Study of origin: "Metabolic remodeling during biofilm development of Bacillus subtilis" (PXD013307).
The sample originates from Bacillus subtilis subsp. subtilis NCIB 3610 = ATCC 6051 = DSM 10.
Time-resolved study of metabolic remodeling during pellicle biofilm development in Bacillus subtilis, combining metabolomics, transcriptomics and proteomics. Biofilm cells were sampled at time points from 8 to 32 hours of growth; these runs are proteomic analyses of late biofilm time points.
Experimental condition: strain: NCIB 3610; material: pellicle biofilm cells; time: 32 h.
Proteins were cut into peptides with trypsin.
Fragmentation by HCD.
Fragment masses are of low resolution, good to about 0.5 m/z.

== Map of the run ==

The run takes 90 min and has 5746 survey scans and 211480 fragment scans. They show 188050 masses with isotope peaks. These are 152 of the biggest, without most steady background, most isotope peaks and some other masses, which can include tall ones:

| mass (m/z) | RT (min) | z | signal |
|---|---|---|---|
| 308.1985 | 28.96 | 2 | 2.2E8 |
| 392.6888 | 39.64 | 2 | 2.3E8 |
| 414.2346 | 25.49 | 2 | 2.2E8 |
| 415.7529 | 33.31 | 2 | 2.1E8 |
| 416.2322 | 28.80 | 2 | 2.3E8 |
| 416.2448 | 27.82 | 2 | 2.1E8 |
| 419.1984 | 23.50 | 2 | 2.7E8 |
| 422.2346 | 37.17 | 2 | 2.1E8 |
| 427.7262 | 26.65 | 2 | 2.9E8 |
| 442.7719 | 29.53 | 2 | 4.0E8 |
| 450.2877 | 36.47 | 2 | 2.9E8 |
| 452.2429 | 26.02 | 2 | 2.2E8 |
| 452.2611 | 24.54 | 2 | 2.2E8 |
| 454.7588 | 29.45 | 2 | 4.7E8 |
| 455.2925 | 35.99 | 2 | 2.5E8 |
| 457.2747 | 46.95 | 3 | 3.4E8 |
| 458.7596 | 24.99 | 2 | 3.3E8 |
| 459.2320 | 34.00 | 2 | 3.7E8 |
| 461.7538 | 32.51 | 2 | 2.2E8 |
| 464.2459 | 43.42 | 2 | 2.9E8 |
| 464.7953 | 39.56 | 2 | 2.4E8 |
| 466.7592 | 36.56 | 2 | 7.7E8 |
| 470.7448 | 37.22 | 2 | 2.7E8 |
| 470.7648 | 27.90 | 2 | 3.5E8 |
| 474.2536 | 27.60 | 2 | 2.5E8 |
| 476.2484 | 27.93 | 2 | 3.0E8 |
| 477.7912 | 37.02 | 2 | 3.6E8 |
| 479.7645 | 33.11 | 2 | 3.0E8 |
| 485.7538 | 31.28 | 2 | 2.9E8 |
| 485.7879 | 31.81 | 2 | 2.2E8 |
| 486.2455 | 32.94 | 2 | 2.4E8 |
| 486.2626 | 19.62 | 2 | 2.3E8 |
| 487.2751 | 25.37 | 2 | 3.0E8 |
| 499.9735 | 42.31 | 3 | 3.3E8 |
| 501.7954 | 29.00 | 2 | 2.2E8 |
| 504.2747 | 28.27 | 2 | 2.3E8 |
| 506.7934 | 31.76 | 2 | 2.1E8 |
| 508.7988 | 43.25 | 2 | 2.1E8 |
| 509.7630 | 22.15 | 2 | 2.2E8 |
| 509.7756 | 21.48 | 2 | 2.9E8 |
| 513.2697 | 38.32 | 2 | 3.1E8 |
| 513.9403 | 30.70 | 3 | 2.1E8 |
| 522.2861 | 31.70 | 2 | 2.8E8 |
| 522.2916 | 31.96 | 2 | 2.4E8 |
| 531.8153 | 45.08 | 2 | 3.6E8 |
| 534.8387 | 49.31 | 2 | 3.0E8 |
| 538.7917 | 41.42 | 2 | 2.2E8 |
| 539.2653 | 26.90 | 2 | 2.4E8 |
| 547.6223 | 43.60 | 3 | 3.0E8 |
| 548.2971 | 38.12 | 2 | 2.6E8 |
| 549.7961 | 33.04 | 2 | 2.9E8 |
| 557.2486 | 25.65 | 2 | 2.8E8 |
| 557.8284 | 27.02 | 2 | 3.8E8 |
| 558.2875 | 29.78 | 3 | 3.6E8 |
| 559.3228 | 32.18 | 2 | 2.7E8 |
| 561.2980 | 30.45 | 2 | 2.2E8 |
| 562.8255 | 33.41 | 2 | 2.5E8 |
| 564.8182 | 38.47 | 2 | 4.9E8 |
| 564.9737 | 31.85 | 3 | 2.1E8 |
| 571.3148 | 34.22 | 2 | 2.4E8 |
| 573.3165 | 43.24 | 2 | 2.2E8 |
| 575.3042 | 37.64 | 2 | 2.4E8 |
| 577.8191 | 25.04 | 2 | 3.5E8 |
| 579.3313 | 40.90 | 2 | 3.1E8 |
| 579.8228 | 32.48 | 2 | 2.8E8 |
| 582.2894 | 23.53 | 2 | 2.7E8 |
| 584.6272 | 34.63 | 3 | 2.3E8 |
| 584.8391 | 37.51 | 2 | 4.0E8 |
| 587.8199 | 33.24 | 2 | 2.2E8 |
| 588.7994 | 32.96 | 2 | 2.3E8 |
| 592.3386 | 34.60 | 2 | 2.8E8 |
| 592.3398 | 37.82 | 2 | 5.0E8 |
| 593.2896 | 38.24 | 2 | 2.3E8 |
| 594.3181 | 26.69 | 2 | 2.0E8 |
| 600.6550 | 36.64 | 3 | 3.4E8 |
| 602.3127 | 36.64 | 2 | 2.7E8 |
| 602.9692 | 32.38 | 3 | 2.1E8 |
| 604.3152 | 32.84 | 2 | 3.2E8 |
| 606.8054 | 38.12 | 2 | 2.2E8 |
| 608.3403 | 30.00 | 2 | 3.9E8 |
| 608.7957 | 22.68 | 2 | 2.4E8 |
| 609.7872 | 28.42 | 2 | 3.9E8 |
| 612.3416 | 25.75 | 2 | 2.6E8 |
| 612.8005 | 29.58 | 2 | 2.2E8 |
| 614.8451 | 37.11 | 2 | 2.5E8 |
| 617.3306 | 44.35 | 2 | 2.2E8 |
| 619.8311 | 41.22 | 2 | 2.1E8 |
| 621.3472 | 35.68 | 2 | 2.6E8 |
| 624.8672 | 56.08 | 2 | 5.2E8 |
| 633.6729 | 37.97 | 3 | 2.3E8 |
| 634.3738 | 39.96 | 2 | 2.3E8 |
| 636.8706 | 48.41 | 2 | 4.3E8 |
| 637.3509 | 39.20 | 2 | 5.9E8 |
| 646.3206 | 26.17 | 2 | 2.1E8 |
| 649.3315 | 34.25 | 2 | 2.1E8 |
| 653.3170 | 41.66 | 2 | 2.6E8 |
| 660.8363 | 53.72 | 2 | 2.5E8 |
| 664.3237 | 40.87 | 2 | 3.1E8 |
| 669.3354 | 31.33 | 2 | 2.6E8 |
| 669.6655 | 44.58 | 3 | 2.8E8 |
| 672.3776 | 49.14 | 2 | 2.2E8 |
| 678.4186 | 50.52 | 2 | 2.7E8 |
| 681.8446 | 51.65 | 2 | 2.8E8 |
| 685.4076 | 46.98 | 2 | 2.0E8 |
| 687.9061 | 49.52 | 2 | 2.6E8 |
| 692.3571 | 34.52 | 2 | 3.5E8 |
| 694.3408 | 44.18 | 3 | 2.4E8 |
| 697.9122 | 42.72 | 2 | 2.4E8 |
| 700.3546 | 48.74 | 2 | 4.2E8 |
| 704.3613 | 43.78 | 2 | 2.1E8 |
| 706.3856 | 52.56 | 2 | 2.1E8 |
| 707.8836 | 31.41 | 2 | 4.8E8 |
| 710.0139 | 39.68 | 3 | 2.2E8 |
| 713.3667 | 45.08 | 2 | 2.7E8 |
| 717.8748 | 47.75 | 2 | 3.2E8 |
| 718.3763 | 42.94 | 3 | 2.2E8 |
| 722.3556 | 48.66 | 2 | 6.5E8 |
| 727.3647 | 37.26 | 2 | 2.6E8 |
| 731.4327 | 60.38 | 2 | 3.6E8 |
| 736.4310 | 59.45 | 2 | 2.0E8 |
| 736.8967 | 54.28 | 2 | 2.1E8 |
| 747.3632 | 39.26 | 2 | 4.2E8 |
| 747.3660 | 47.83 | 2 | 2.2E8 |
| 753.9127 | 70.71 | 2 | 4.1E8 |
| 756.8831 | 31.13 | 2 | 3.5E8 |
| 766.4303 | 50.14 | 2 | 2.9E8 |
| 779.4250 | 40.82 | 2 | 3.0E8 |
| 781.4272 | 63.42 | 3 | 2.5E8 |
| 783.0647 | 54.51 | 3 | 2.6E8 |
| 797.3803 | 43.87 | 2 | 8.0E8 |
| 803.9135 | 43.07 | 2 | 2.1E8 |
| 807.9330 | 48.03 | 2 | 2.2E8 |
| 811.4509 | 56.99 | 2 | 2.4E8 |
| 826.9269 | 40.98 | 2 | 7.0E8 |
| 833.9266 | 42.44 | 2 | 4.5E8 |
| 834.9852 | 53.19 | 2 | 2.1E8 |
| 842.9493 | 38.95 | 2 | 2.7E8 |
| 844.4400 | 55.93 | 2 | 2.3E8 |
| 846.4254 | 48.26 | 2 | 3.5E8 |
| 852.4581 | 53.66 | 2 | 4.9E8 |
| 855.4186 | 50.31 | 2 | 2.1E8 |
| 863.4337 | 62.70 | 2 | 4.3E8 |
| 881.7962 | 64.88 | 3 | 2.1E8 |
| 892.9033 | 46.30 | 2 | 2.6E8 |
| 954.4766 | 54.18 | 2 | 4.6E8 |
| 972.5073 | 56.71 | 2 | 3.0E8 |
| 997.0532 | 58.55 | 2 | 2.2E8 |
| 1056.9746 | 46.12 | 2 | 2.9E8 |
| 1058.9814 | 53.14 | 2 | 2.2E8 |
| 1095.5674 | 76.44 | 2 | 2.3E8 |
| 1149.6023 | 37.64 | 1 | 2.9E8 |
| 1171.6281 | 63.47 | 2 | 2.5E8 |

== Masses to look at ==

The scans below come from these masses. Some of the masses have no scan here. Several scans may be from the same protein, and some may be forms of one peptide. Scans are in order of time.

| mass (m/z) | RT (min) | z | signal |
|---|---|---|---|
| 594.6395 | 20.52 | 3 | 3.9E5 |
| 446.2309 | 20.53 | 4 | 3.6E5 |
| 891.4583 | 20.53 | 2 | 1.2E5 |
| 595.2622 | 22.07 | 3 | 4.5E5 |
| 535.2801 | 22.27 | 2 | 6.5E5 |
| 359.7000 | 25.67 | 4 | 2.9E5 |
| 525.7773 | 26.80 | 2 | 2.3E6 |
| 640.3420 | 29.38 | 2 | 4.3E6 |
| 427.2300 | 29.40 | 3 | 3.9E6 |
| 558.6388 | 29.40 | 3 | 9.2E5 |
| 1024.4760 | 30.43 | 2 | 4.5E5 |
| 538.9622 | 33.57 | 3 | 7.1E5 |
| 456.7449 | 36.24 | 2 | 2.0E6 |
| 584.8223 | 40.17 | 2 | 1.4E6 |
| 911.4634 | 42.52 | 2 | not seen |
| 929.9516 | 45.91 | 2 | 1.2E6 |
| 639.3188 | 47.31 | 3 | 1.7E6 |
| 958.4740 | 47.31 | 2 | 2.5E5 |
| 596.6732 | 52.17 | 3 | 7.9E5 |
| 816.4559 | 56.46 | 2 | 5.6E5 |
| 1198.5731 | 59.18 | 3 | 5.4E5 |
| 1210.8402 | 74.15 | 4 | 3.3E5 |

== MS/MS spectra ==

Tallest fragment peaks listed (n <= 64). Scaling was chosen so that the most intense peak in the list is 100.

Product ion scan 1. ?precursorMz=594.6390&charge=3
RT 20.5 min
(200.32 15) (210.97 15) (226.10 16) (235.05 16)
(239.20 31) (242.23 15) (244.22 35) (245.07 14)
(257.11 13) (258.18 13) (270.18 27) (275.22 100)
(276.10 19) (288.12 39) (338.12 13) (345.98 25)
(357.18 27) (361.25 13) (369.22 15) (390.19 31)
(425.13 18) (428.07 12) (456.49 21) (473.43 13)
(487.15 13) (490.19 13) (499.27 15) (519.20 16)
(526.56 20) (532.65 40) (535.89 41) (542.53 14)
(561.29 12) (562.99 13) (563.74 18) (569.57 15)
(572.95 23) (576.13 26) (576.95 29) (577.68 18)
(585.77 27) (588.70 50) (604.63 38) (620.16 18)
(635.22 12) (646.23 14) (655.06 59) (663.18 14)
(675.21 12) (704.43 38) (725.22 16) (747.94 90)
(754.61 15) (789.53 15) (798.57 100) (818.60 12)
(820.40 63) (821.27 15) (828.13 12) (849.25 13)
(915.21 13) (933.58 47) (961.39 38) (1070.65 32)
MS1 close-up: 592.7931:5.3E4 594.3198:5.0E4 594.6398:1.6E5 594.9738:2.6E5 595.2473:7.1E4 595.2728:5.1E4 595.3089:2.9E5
Ions assigned:
275.22,y2+
390.19,y3+
519.20,y4+
820.40,y7+
933.58,y8+
1070.65,y9+
535.89,y9++
604.63,y10++
655.06,y11++
704.43,y12++
747.94,y13++
499.27,y13+++
798.57,y14++
532.65,y14+++
288.12,b3+
425.13,b8++
754.61,b14++
818.60,b15++
258.18,y2-NH3+
572.95,b11-H2O++
588.70,prec-H2O+++
821.27,y7+ isotope
Proposed peptides:
1) GETSVTHHISLTEDKK	0.99
Protein: Uncharacterized protein YbfJ (ybfJ, O31451)

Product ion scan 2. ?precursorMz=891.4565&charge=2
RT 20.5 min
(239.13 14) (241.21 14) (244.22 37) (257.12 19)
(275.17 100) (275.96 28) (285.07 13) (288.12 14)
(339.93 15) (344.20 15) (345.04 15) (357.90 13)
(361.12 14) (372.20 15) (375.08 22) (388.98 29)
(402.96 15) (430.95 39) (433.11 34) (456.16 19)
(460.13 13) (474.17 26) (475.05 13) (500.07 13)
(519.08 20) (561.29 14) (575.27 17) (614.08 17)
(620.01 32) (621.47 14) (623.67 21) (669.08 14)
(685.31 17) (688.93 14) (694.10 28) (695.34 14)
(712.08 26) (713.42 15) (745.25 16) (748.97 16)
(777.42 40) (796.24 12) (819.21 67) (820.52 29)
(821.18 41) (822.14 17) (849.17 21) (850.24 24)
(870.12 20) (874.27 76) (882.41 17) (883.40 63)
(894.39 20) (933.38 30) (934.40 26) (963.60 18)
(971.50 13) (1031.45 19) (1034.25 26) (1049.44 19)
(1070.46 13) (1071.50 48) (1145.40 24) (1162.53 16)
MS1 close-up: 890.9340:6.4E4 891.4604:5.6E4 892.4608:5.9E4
Same neutral mass as scan 1, at another charge and at about the same time. Shared peaks include that scan's b3+, y2+, y4+, y7+, y8+ and y9+.
Ions assigned:
275.17,y2+
519.08,y4+
620.01,y5+
820.52,y7+
933.38,y8+
1070.46,y9+
288.12,b3+
375.08,b4+
474.17,b5+
575.27,b6+
712.08,b7+
849.17,b8+
1049.44,b10+
1162.53,b11+
257.12,y2-H2O+
372.20,y3-H2O+
456.16,b5-H2O+
694.10,b7-H2O+
1031.45,b10-H2O+
882.41,prec-H2O++
883.40,prec-NH3++
Proposed peptides:
1) GETSVTHHISLTEDKK	0.99
Protein: Uncharacterized protein YbfJ (ybfJ, O31451)

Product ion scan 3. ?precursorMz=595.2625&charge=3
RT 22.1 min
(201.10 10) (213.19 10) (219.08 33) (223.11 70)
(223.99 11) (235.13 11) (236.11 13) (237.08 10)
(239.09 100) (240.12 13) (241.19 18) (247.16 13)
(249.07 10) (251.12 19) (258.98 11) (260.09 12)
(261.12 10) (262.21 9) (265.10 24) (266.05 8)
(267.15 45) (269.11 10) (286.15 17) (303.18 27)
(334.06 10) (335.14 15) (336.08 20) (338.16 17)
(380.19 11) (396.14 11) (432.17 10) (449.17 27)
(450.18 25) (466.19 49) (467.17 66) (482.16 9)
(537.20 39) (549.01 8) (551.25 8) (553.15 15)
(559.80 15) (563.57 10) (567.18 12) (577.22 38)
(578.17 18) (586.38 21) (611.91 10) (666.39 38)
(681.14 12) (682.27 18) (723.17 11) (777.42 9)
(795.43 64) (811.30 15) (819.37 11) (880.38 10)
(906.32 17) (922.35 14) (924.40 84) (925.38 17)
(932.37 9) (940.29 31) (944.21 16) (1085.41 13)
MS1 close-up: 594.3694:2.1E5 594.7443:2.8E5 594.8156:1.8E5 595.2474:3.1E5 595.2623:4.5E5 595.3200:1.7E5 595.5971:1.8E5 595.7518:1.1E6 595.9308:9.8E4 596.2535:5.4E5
Ions assigned:
338.16,y2+
466.19,y3+
723.17,y5+
922.35,y7+
1085.41,y8+
611.91,y9++
777.42,y12++
432.17,b7++
467.17,b8++
449.17,y3-NH3+
213.19,b2-H2O+
Proposed peptides:
1) ETAEMHYAQEQQYR	0.99
Protein: Uncharacterized protein YfkD (yfkD, O34579)

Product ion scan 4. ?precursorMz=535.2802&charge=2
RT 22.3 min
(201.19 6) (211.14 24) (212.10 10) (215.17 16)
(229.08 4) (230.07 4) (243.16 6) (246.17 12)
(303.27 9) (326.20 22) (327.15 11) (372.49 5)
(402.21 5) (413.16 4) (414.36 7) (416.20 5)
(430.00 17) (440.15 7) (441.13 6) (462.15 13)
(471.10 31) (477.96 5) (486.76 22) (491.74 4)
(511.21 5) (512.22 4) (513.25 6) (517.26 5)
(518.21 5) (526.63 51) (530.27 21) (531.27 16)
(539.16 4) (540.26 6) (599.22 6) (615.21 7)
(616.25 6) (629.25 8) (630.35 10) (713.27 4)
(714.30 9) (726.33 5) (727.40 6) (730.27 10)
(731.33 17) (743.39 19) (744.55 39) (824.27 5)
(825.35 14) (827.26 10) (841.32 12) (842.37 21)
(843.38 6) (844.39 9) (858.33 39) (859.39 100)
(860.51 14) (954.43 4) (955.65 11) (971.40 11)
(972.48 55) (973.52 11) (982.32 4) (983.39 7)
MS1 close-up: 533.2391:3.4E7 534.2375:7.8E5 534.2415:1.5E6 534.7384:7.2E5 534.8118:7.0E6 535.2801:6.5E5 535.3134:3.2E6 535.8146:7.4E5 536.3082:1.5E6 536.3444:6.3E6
Ions assigned:
246.17,y2+
462.15,y4+
599.22,y5+
714.30,y6+
827.26,y7+
414.36,y7++
243.16,b2+
471.10,b4+
824.27,b7+
229.08,y2-NH3+
215.17,a2+
526.63,prec-H2O++
Proposed peptides:
1) ELLDHSEVK	0.95
Protein: Uncharacterized protein YfkD (yfkD, O34579)

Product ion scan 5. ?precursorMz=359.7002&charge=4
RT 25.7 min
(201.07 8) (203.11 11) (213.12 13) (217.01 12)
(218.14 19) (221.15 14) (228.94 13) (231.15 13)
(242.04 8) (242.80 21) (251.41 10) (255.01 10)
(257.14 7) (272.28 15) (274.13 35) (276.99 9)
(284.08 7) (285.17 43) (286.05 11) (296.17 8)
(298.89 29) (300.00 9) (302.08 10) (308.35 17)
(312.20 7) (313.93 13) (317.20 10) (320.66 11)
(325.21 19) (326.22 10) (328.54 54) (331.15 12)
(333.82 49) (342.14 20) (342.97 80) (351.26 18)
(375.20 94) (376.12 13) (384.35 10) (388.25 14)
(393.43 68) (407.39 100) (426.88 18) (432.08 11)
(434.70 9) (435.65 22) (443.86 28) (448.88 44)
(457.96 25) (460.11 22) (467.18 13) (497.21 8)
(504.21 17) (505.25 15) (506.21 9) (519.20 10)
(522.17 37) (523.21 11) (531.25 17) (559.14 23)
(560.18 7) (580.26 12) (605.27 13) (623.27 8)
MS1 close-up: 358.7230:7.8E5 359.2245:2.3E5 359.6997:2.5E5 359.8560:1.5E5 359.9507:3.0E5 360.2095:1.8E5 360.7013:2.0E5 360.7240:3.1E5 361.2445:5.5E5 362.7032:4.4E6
Ions assigned:
274.13,y2+
375.20,y3+
522.17,y4+
623.27,y5+
312.20,y5++
342.97,b7++
407.39,b8++
457.96,b9++
531.25,b10++
257.14,y2-NH3+
333.82,b7-H2O++
448.88,b9-H2O++
285.17,a2+
376.12,y3+ isotope
523.21,y4+ isotope
Proposed peptides:
1) RRGGGISETFTVR	0.99
Protein: Large ribosomal subunit protein bL19 (rplS, O31742)

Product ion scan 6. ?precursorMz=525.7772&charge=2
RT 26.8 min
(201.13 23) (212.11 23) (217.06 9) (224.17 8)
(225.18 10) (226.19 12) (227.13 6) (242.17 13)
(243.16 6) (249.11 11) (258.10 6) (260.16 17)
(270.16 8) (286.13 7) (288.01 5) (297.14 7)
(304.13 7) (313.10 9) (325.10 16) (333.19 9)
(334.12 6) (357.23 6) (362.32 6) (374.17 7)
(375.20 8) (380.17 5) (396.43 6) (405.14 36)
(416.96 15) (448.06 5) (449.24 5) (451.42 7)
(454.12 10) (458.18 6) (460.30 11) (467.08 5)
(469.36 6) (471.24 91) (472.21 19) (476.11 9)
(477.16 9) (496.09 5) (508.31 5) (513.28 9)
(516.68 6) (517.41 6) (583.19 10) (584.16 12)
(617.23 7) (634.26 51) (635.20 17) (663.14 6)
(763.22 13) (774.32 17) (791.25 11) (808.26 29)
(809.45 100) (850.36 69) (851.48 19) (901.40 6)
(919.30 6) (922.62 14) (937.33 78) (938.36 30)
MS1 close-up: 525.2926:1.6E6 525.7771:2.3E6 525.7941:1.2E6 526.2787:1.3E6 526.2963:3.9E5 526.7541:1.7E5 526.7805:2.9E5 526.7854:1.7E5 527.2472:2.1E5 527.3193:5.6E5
Ions assigned:
374.17,y3+
471.24,y4+
634.26,y5+
763.22,y6+
850.36,y7+
937.33,y8+
201.13,b2+
288.01,b3+
791.25,b7+
242.17,y2-H2O+
617.23,y5-NH3+
919.30,y8-H2O+
460.30,y8-H2O++
270.16,b3-H2O+
774.32,b7-NH3+
260.16,y2+ or a3+
516.68,prec-H2O++
472.21,y4+ isotope
635.20,y5+ isotope
851.48,y7+ isotope
938.36,y8+ isotope
Proposed peptides:
1) ISSEYPNIK	0.99
Protein: N-acetylglucosaminyldiphosphoundecaprenol N-acetyl-beta-D-mannosaminyltransferase (tagA, P27620)

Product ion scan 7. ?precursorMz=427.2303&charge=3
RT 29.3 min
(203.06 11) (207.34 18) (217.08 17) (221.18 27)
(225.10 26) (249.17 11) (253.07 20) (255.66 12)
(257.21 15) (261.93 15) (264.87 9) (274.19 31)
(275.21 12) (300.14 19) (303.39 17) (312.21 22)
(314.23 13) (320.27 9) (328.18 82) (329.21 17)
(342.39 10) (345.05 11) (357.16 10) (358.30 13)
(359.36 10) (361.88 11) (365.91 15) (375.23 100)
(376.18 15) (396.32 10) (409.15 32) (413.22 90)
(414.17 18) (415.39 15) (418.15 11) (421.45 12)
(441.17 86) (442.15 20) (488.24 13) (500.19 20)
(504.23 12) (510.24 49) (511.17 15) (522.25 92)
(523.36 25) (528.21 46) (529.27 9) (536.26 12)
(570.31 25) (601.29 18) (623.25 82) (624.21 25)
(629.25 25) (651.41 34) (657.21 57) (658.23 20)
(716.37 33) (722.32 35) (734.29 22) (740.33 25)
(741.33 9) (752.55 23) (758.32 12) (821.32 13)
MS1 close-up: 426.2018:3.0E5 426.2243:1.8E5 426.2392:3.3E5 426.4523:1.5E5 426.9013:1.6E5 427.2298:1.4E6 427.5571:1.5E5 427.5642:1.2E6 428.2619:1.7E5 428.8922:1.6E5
Compared with scan 5, the neutral mass is about 156.10 Da lighter. Recurring here: that scan's y2+, y3+, y4+ and y5+. Shifted by that mass, divided by the ion's charge: that scan's b7++ to 264.87 (b6++ here).
Ions assigned:
274.19,y2+
375.23,y3+
522.25,y4+
623.25,y5+
328.18,b4+
441.17,b5+
221.18,b5++
528.21,b6+
264.87,b6++
657.21,b7+
758.32,b8+
357.16,y3-H2O+
253.07,b3-H2O+
504.23,y4-H2O+ or b10++
421.45,prec-H2O+++
376.18,y3+ isotope
442.15,b5+ isotope
523.36,y4+ isotope
529.27,b6+ isotope
624.21,y5+ isotope
658.23,b7+ isotope
Proposed peptides:
1) RGGGISETFTVR	0.99
Protein: Large ribosomal subunit protein bL19 (rplS, O31742)

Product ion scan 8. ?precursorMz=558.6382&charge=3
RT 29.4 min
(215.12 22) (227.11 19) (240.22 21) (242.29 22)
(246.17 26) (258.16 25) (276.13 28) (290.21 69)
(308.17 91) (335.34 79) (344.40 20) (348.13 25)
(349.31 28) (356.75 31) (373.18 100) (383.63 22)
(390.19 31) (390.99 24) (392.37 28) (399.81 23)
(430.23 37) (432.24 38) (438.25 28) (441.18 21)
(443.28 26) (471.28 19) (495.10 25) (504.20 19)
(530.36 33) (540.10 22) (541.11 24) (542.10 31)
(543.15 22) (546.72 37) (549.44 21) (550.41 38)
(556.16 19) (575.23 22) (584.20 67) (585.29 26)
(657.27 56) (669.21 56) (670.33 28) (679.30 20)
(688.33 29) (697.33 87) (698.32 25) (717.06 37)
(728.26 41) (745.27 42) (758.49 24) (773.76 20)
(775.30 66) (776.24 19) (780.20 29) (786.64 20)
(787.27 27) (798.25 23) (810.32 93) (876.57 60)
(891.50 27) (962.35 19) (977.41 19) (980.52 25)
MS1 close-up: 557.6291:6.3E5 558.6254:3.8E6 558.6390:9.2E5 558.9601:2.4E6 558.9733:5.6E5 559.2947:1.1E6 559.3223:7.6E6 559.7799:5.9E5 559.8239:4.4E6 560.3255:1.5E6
Ions assigned:
276.13,y2+
390.19,y3+
657.27,y6+
728.26,y7+
891.50,y8+
962.35,y9+
550.41,y10++
688.33,y12++
717.06,y13++
773.76,y14++
242.29,b2+
575.23,b5+
356.75,b6++
392.37,b7++
258.16,y2-H2O+
471.28,y4-H2O+
Proposed peptides:
1) KIGYLHAYAPAVNEK	0.99
Protein: Uncharacterized protein YfkD (yfkD, O34579)

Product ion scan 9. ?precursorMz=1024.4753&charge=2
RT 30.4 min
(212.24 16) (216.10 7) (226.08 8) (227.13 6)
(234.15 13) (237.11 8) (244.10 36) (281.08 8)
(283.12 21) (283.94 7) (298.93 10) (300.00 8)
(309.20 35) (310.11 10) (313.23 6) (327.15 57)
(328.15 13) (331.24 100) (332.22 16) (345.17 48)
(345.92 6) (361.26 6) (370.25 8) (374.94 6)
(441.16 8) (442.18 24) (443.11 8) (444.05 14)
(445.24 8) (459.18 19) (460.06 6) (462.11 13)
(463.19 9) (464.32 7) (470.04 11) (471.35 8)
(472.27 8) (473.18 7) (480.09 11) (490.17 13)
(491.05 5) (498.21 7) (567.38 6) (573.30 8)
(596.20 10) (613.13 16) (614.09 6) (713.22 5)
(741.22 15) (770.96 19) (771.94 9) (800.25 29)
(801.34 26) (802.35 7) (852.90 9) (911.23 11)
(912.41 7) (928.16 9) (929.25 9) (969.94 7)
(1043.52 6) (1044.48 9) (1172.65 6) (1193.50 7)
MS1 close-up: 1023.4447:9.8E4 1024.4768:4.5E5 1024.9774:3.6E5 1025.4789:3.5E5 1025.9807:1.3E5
Ions assigned:
234.15,y2+
331.24,y3+
459.18,y4+
1043.52,y9+
770.96,y14++
852.90,y15++
244.10,b2+
345.17,b3+
313.23,y3-H2O+
441.16,y4-H2O+
442.18,y4-NH3+
226.08,b2-H2O+
327.15,b3-H2O+
490.17,b4-H2O+
443.11,y4-NH3+ isotope
460.06,y4+ isotope
Proposed peptides:
1) ENTYPNASQDQPMLQPSK	0.99
Protein: Uncharacterized protein YfkD (yfkD, O34579)

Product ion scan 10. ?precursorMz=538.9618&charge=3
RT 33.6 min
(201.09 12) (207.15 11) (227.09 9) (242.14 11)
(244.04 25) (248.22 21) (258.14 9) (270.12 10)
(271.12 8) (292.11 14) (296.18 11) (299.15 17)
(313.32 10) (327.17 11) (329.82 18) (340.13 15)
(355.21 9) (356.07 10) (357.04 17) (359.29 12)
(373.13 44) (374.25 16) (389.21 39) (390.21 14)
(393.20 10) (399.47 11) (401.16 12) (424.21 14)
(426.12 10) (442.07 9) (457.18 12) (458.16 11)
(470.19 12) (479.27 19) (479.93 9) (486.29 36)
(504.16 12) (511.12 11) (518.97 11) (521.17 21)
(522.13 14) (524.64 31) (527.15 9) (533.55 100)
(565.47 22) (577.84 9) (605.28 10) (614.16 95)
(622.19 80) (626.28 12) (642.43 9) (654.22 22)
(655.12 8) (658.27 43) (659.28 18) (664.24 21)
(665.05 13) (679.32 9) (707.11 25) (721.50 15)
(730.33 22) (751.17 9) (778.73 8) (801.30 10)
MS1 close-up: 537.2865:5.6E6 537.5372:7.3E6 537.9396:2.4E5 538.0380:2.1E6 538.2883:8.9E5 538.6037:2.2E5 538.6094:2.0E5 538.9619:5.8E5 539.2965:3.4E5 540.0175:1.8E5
Ions assigned:
389.21,y3+
504.16,y4+
658.27,y6+
565.47,y10++
622.19,y11++
679.32,y12++
258.14,b2+
373.13,b3+
486.29,b4+
292.11,b5++
654.22,b6+
801.30,b7+
401.16,b7++
479.27,b8++
614.16,b11++
664.24,b12++
270.12,y2-H2O+
356.07,b3-NH3+
390.21,y3+ isotope
655.12,b6+ isotope
659.28,y6+ isotope
Proposed peptides:
1) RTDLPAFRPGDTLR	0.99
Protein: Large ribosomal subunit protein bL19 (rplS, O31742)

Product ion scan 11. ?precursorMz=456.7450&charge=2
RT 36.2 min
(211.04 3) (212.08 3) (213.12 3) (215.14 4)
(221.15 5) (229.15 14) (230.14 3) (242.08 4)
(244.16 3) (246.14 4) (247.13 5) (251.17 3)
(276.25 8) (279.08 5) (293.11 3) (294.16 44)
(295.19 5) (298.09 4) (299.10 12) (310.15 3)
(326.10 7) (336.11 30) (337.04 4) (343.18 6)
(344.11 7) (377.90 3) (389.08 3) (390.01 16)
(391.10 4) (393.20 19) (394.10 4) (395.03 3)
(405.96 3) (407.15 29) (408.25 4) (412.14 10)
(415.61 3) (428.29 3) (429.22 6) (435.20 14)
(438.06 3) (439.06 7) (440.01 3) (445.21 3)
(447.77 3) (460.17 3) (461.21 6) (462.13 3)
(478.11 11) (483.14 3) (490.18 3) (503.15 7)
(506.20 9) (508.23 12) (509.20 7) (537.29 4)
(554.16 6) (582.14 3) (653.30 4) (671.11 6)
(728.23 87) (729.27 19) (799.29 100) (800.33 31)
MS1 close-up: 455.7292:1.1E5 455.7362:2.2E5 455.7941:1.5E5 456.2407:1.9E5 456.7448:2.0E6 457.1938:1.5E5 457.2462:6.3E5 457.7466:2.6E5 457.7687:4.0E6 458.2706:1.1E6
Ions assigned:
294.16,y2+
393.20,y3+
508.23,y4+
336.11,y5++
728.23,y6+
799.29,y7+
242.08,b3+
653.30,y5-H2O+
394.10,y3+ isotope
729.27,y6+ isotope
800.33,y7+ isotope
Proposed peptides:
1) IAGYDVFK	0.99
Protein: N-acetylglucosaminyldiphosphoundecaprenol N-acetyl-beta-D-mannosaminyltransferase (tagA, P27620)

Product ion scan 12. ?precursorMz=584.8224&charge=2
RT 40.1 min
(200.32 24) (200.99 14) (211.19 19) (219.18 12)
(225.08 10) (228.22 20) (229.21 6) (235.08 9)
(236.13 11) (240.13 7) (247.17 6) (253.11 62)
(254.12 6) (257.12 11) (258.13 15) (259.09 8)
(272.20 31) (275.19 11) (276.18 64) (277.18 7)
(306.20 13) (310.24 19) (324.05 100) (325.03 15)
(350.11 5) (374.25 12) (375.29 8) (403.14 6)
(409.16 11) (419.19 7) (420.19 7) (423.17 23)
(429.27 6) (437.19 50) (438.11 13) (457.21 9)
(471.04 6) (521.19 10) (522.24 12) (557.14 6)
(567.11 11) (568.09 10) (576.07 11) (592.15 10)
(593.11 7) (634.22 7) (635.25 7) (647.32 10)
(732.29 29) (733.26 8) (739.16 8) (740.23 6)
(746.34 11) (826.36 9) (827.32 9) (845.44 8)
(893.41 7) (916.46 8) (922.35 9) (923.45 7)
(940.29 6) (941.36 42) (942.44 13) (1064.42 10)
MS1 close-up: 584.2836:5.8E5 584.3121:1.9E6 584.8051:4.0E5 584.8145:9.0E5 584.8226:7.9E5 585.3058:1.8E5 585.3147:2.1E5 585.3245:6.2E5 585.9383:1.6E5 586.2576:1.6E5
Ions assigned:
276.18,y2+
423.17,y3+
522.24,y4+
732.29,y6+
845.44,y7+
916.46,y8+
253.11,b2+
324.05,b3+
437.19,b4+
647.32,b6+
746.34,b7+
893.41,b8+
258.13,y2-H2O+
235.08,b2-H2O+
419.19,b4-H2O+
225.08,a2+
409.16,a4+
576.07,prec-H2O++
438.11,b4+ isotope
733.26,y6+ isotope
Proposed peptides:
1) DHAIPLVFKE	0.99
Protein: Uncharacterized protein YbfJ (ybfJ, O31451)

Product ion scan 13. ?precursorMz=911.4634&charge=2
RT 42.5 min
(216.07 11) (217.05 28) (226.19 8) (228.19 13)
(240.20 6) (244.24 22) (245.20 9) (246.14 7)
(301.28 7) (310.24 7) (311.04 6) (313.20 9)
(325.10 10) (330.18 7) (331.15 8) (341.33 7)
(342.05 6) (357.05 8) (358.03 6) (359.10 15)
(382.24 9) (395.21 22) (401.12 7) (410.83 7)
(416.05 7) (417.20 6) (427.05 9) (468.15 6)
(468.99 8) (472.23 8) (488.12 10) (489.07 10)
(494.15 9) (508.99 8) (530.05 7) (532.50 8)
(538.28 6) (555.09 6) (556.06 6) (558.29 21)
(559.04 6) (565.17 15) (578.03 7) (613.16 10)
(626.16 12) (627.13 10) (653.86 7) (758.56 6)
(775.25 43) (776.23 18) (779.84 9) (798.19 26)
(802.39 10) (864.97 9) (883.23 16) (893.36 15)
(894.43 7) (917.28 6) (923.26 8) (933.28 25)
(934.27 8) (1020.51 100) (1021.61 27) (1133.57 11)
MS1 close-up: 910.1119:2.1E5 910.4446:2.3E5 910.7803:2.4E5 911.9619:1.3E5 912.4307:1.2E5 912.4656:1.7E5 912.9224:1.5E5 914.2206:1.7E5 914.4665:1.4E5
Ions assigned:
395.21,y3+
494.15,y4+
565.17,y5+
775.25,y7+
933.28,y9+
1020.51,y10+
1133.57,y11+
359.10,b3+
488.12,b4+
802.39,b7+
342.05,b3-NH3+
217.05,a2+
331.15,a3+
558.29,b5-NH3+ or y11-H2O++
776.23,y7+ isotope
934.27,y9+ isotope
1021.61,y10+ isotope
Proposed peptides:
1) MLNESNISGTPLAVGYR	0.99
Protein: Uncharacterized protein YfkD (yfkD, O34579)

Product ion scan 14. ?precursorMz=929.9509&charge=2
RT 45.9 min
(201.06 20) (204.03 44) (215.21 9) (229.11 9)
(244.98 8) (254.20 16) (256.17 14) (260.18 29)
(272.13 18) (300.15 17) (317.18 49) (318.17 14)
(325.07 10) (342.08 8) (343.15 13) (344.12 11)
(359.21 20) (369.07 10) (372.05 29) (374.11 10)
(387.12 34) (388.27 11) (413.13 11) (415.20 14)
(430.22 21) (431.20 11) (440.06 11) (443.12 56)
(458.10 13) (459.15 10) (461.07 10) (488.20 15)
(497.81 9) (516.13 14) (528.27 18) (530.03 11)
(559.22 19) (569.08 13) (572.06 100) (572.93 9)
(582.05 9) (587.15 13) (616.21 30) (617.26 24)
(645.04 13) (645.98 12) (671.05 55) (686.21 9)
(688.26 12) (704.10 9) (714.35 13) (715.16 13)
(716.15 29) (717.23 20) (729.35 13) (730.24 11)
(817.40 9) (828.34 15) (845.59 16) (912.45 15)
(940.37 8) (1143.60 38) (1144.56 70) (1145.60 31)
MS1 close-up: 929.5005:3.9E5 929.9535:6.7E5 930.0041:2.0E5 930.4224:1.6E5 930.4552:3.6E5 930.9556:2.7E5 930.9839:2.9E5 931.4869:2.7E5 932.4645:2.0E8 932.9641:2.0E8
Ions assigned:
204.03,y2+
317.18,y3+
430.22,y4+
559.22,y5+
616.21,y6+
729.35,y7+
1143.60,y11+
572.06,y11++
256.17,b3+
343.15,b4+
458.10,b5+
587.15,b6+
716.15,b7+
300.15,y3-NH3+
325.07,b4-H2O+
440.06,b5-H2O+
569.08,b6-H2O+
688.26,a7+
Proposed peptides:
1) APSSDEEPSTEIGEILGK	0.99
Protein: Uncharacterized protein YbfJ (ybfJ, O31451)

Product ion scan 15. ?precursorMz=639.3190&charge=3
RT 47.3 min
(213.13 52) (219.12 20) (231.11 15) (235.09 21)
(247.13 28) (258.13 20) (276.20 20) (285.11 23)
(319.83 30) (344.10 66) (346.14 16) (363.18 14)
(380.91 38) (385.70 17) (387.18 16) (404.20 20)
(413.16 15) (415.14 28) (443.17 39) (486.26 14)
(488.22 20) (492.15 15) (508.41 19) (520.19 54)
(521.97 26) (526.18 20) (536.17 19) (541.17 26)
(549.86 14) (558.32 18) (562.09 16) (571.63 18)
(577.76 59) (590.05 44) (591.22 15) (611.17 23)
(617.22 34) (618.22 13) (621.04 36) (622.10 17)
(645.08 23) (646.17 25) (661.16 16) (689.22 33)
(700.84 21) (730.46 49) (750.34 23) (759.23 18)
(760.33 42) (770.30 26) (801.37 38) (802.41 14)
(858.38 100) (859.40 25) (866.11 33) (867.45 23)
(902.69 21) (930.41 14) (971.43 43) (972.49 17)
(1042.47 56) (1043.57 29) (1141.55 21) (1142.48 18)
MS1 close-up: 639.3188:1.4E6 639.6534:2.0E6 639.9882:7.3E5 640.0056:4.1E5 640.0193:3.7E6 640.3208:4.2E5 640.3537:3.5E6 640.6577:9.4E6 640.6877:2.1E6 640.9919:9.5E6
Ions assigned:
276.20,y2+
404.20,y3+
541.17,y4+
319.83,y5++
801.37,y6+
858.38,y7+
971.43,y8+
486.26,y8++
1042.47,y9+
521.97,y9++
1141.55,y10+
645.08,y11++
760.33,y13++
866.11,y15++
577.76,y15+++
558.32,b11++
258.13,y2-H2O+
387.18,y3-NH3+
611.17,b6-NH3+
802.41,y6+ isotope
859.40,y7+ isotope
972.49,y8+ isotope
1043.57,y9+ isotope
1142.48,y10+ isotope
Proposed peptides:
1) ANPDMVFVALGYPHQEK	0.99
Protein: N-acetylglucosaminyldiphosphoundecaprenol N-acetyl-beta-D-mannosaminyltransferase (tagA, P27620)

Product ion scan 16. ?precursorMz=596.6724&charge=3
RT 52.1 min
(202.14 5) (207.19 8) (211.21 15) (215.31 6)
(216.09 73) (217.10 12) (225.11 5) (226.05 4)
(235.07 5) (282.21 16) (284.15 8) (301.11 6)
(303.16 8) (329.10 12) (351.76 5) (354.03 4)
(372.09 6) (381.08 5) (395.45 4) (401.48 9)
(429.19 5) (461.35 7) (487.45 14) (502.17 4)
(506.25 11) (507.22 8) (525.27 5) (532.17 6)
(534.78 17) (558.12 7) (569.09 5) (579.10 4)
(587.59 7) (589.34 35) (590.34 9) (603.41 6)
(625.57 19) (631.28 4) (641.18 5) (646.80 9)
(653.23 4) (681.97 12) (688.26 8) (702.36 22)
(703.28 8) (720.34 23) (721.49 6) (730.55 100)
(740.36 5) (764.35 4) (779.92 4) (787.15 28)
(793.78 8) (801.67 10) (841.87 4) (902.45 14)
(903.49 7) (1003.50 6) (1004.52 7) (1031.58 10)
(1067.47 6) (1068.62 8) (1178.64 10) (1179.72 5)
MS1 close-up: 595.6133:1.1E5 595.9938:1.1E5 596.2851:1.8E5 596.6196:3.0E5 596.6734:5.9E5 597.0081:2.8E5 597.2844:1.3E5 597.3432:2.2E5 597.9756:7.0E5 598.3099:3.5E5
Ions assigned:
303.16,y2+
461.35,y4+
589.34,y6+
702.36,y7+
351.76,y7++
401.48,y8++
902.45,y9+
1031.58,y10+
1178.64,y11+
625.57,y12++
681.97,y13++
730.55,y14++
487.45,y14+++
787.15,y15++
216.09,b2+
329.10,b3+
740.36,b7-NH3+
534.78,b10-H2O++
590.34,y6+ isotope
703.28,y7+ isotope
903.49,y9+ isotope
1179.72,y11+ isotope
Proposed peptides:
1) TNLPLAFETVIGAGTKR	0.99
Protein: Uncharacterized protein YfkD (yfkD, O34579)

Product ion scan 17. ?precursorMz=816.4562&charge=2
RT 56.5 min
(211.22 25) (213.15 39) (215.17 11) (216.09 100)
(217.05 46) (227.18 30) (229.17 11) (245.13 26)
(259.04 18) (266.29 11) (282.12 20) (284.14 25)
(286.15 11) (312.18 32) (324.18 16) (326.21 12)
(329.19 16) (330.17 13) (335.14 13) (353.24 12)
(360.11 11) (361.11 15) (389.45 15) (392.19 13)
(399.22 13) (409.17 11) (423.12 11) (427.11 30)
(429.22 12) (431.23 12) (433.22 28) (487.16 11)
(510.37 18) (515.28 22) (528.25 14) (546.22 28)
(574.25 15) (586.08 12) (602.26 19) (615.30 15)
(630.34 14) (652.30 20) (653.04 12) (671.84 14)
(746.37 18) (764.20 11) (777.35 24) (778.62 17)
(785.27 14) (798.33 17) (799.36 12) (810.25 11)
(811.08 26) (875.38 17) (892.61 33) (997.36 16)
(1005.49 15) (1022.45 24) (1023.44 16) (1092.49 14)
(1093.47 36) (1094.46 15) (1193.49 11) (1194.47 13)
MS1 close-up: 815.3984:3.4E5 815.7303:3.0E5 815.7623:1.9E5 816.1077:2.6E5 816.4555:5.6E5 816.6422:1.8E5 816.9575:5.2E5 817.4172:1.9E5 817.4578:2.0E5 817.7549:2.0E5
Against scan 16, this peptide measures about 156.10 Da lighter. Shared peaks include scan 16's b2+ and b3+. Moved by the same mass: scan 16's y6+ to 433.22 (y5+ here), y7+ to 546.22 (y6+ here), y9+ to 746.37 (y8+ here), y10+ to 875.38 (y9+ here), y11+ to 1022.45 (y10+ here).
Ions assigned:
433.22,y5+
546.22,y6+
746.37,y8+
875.38,y9+
1022.45,y10+
1093.47,y11+
652.30,y13++
216.09,b2+
329.19,b3+
528.25,y6-H2O+
312.18,b3-NH3+
409.17,b4-NH3+
1023.44,y10+ isotope
1094.46,y11+ isotope
Proposed peptides:
1) TNLPLAFETVIGAGTK	0.99
Protein: Uncharacterized protein YfkD (yfkD, O34579)

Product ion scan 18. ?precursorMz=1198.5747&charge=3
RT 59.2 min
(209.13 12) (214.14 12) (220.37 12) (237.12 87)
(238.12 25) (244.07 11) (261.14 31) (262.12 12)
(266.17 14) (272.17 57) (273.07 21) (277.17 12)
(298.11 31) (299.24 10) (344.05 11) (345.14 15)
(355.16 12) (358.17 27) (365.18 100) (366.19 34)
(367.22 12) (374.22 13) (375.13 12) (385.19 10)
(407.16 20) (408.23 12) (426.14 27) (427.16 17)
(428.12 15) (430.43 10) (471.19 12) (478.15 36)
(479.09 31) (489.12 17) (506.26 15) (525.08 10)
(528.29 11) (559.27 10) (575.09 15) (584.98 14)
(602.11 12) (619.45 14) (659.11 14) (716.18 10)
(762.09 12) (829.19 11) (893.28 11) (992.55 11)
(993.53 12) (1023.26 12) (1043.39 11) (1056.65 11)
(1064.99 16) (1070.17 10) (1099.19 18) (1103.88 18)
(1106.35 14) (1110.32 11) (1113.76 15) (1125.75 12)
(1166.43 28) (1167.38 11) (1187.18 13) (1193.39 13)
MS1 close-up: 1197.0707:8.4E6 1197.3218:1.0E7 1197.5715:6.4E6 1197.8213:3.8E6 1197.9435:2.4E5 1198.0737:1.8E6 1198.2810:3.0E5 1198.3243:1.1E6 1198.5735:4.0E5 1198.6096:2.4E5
Ions assigned: none
Proposed peptides: no peptide assigned

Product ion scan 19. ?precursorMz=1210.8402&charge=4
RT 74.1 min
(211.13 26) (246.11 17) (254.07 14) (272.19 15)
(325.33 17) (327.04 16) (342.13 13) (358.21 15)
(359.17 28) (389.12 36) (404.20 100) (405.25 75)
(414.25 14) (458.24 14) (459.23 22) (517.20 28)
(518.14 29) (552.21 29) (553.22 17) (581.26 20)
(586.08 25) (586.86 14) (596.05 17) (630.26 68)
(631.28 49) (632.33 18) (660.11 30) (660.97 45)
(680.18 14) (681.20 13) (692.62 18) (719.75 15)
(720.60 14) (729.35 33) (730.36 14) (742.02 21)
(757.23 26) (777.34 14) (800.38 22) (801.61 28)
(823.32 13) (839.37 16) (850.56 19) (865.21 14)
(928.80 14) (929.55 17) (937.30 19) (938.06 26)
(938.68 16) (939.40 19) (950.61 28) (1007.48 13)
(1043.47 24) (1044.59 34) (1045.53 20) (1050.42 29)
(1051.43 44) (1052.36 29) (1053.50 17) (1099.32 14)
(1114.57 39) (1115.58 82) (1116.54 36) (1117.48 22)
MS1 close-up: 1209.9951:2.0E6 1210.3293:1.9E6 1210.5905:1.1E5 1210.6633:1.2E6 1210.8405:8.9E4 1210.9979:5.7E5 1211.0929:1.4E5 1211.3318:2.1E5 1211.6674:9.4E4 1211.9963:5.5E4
Ions assigned: none
Proposed peptides: no confident match

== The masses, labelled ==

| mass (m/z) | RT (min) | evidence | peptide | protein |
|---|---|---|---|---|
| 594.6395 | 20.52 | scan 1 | GETSVTHHISLTEDKK | ybfJ |
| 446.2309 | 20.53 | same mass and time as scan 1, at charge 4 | GETSVTHHISLTEDKK | ybfJ |
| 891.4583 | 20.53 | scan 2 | GETSVTHHISLTEDKK | ybfJ |
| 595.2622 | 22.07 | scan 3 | ETAEMHYAQEQQYR | yfkD |
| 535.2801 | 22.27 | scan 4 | ELLDHSEVK | yfkD |
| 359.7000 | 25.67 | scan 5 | RRGGGISETFTVR | rplS |
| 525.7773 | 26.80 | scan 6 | ISSEYPNIK | tagA |
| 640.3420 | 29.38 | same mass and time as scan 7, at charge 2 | RGGGISETFTVR | rplS |
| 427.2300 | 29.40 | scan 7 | RGGGISETFTVR | rplS |
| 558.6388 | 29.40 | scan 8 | KIGYLHAYAPAVNEK | yfkD |
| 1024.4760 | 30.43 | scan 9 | ENTYPNASQDQPMLQPSK | yfkD |
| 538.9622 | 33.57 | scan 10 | RTDLPAFRPGDTLR | rplS |
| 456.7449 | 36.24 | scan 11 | IAGYDVFK | tagA |
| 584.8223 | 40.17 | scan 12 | DHAIPLVFKE | ybfJ |
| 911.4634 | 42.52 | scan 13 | MLNESNISGTPLAVGYR | yfkD |
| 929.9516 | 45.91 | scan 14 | APSSDEEPSTEIGEILGK | ybfJ |
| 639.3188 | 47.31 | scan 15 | ANPDMVFVALGYPHQEK | tagA |
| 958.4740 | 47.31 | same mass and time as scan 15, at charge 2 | ANPDMVFVALGYPHQEK | tagA |
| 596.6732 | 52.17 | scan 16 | TNLPLAFETVIGAGTKR | yfkD |
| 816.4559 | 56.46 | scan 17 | TNLPLAFETVIGAGTK | yfkD |
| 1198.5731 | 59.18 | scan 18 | unknown | - |
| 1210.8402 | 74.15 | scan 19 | unknown | - |

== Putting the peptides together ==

- Scans 1, 2, 12 and 14: 3 peptides of Uncharacterized protein YbfJ (ybfJ, O31451). These scans cover residues 66-83 and 107-132 of its 132 residues.
- Scans 3, 4, 8, 9, 13, 16 and 17: 7 peptides of Uncharacterized protein YfkD (yfkD, O34579). These scans cover residues 42-59, 63-71, 80-96, 134-147, 174-190 and 200-214 of its 264 residues.
- Scans 5, 7 and 10: 3 peptides of Large ribosomal subunit protein bL19 (rplS, O31742). These scans cover residues 14-27 and 50-62 of its 115 residues.
- Scans 6, 11 and 15: 3 peptides of N-acetylglucosaminyldiphosphoundecaprenol N-acetyl-beta-D-mannosaminyltransferase (tagA, P27620). These scans cover residues 85-92, 122-130 and 152-168 of its 256 residues.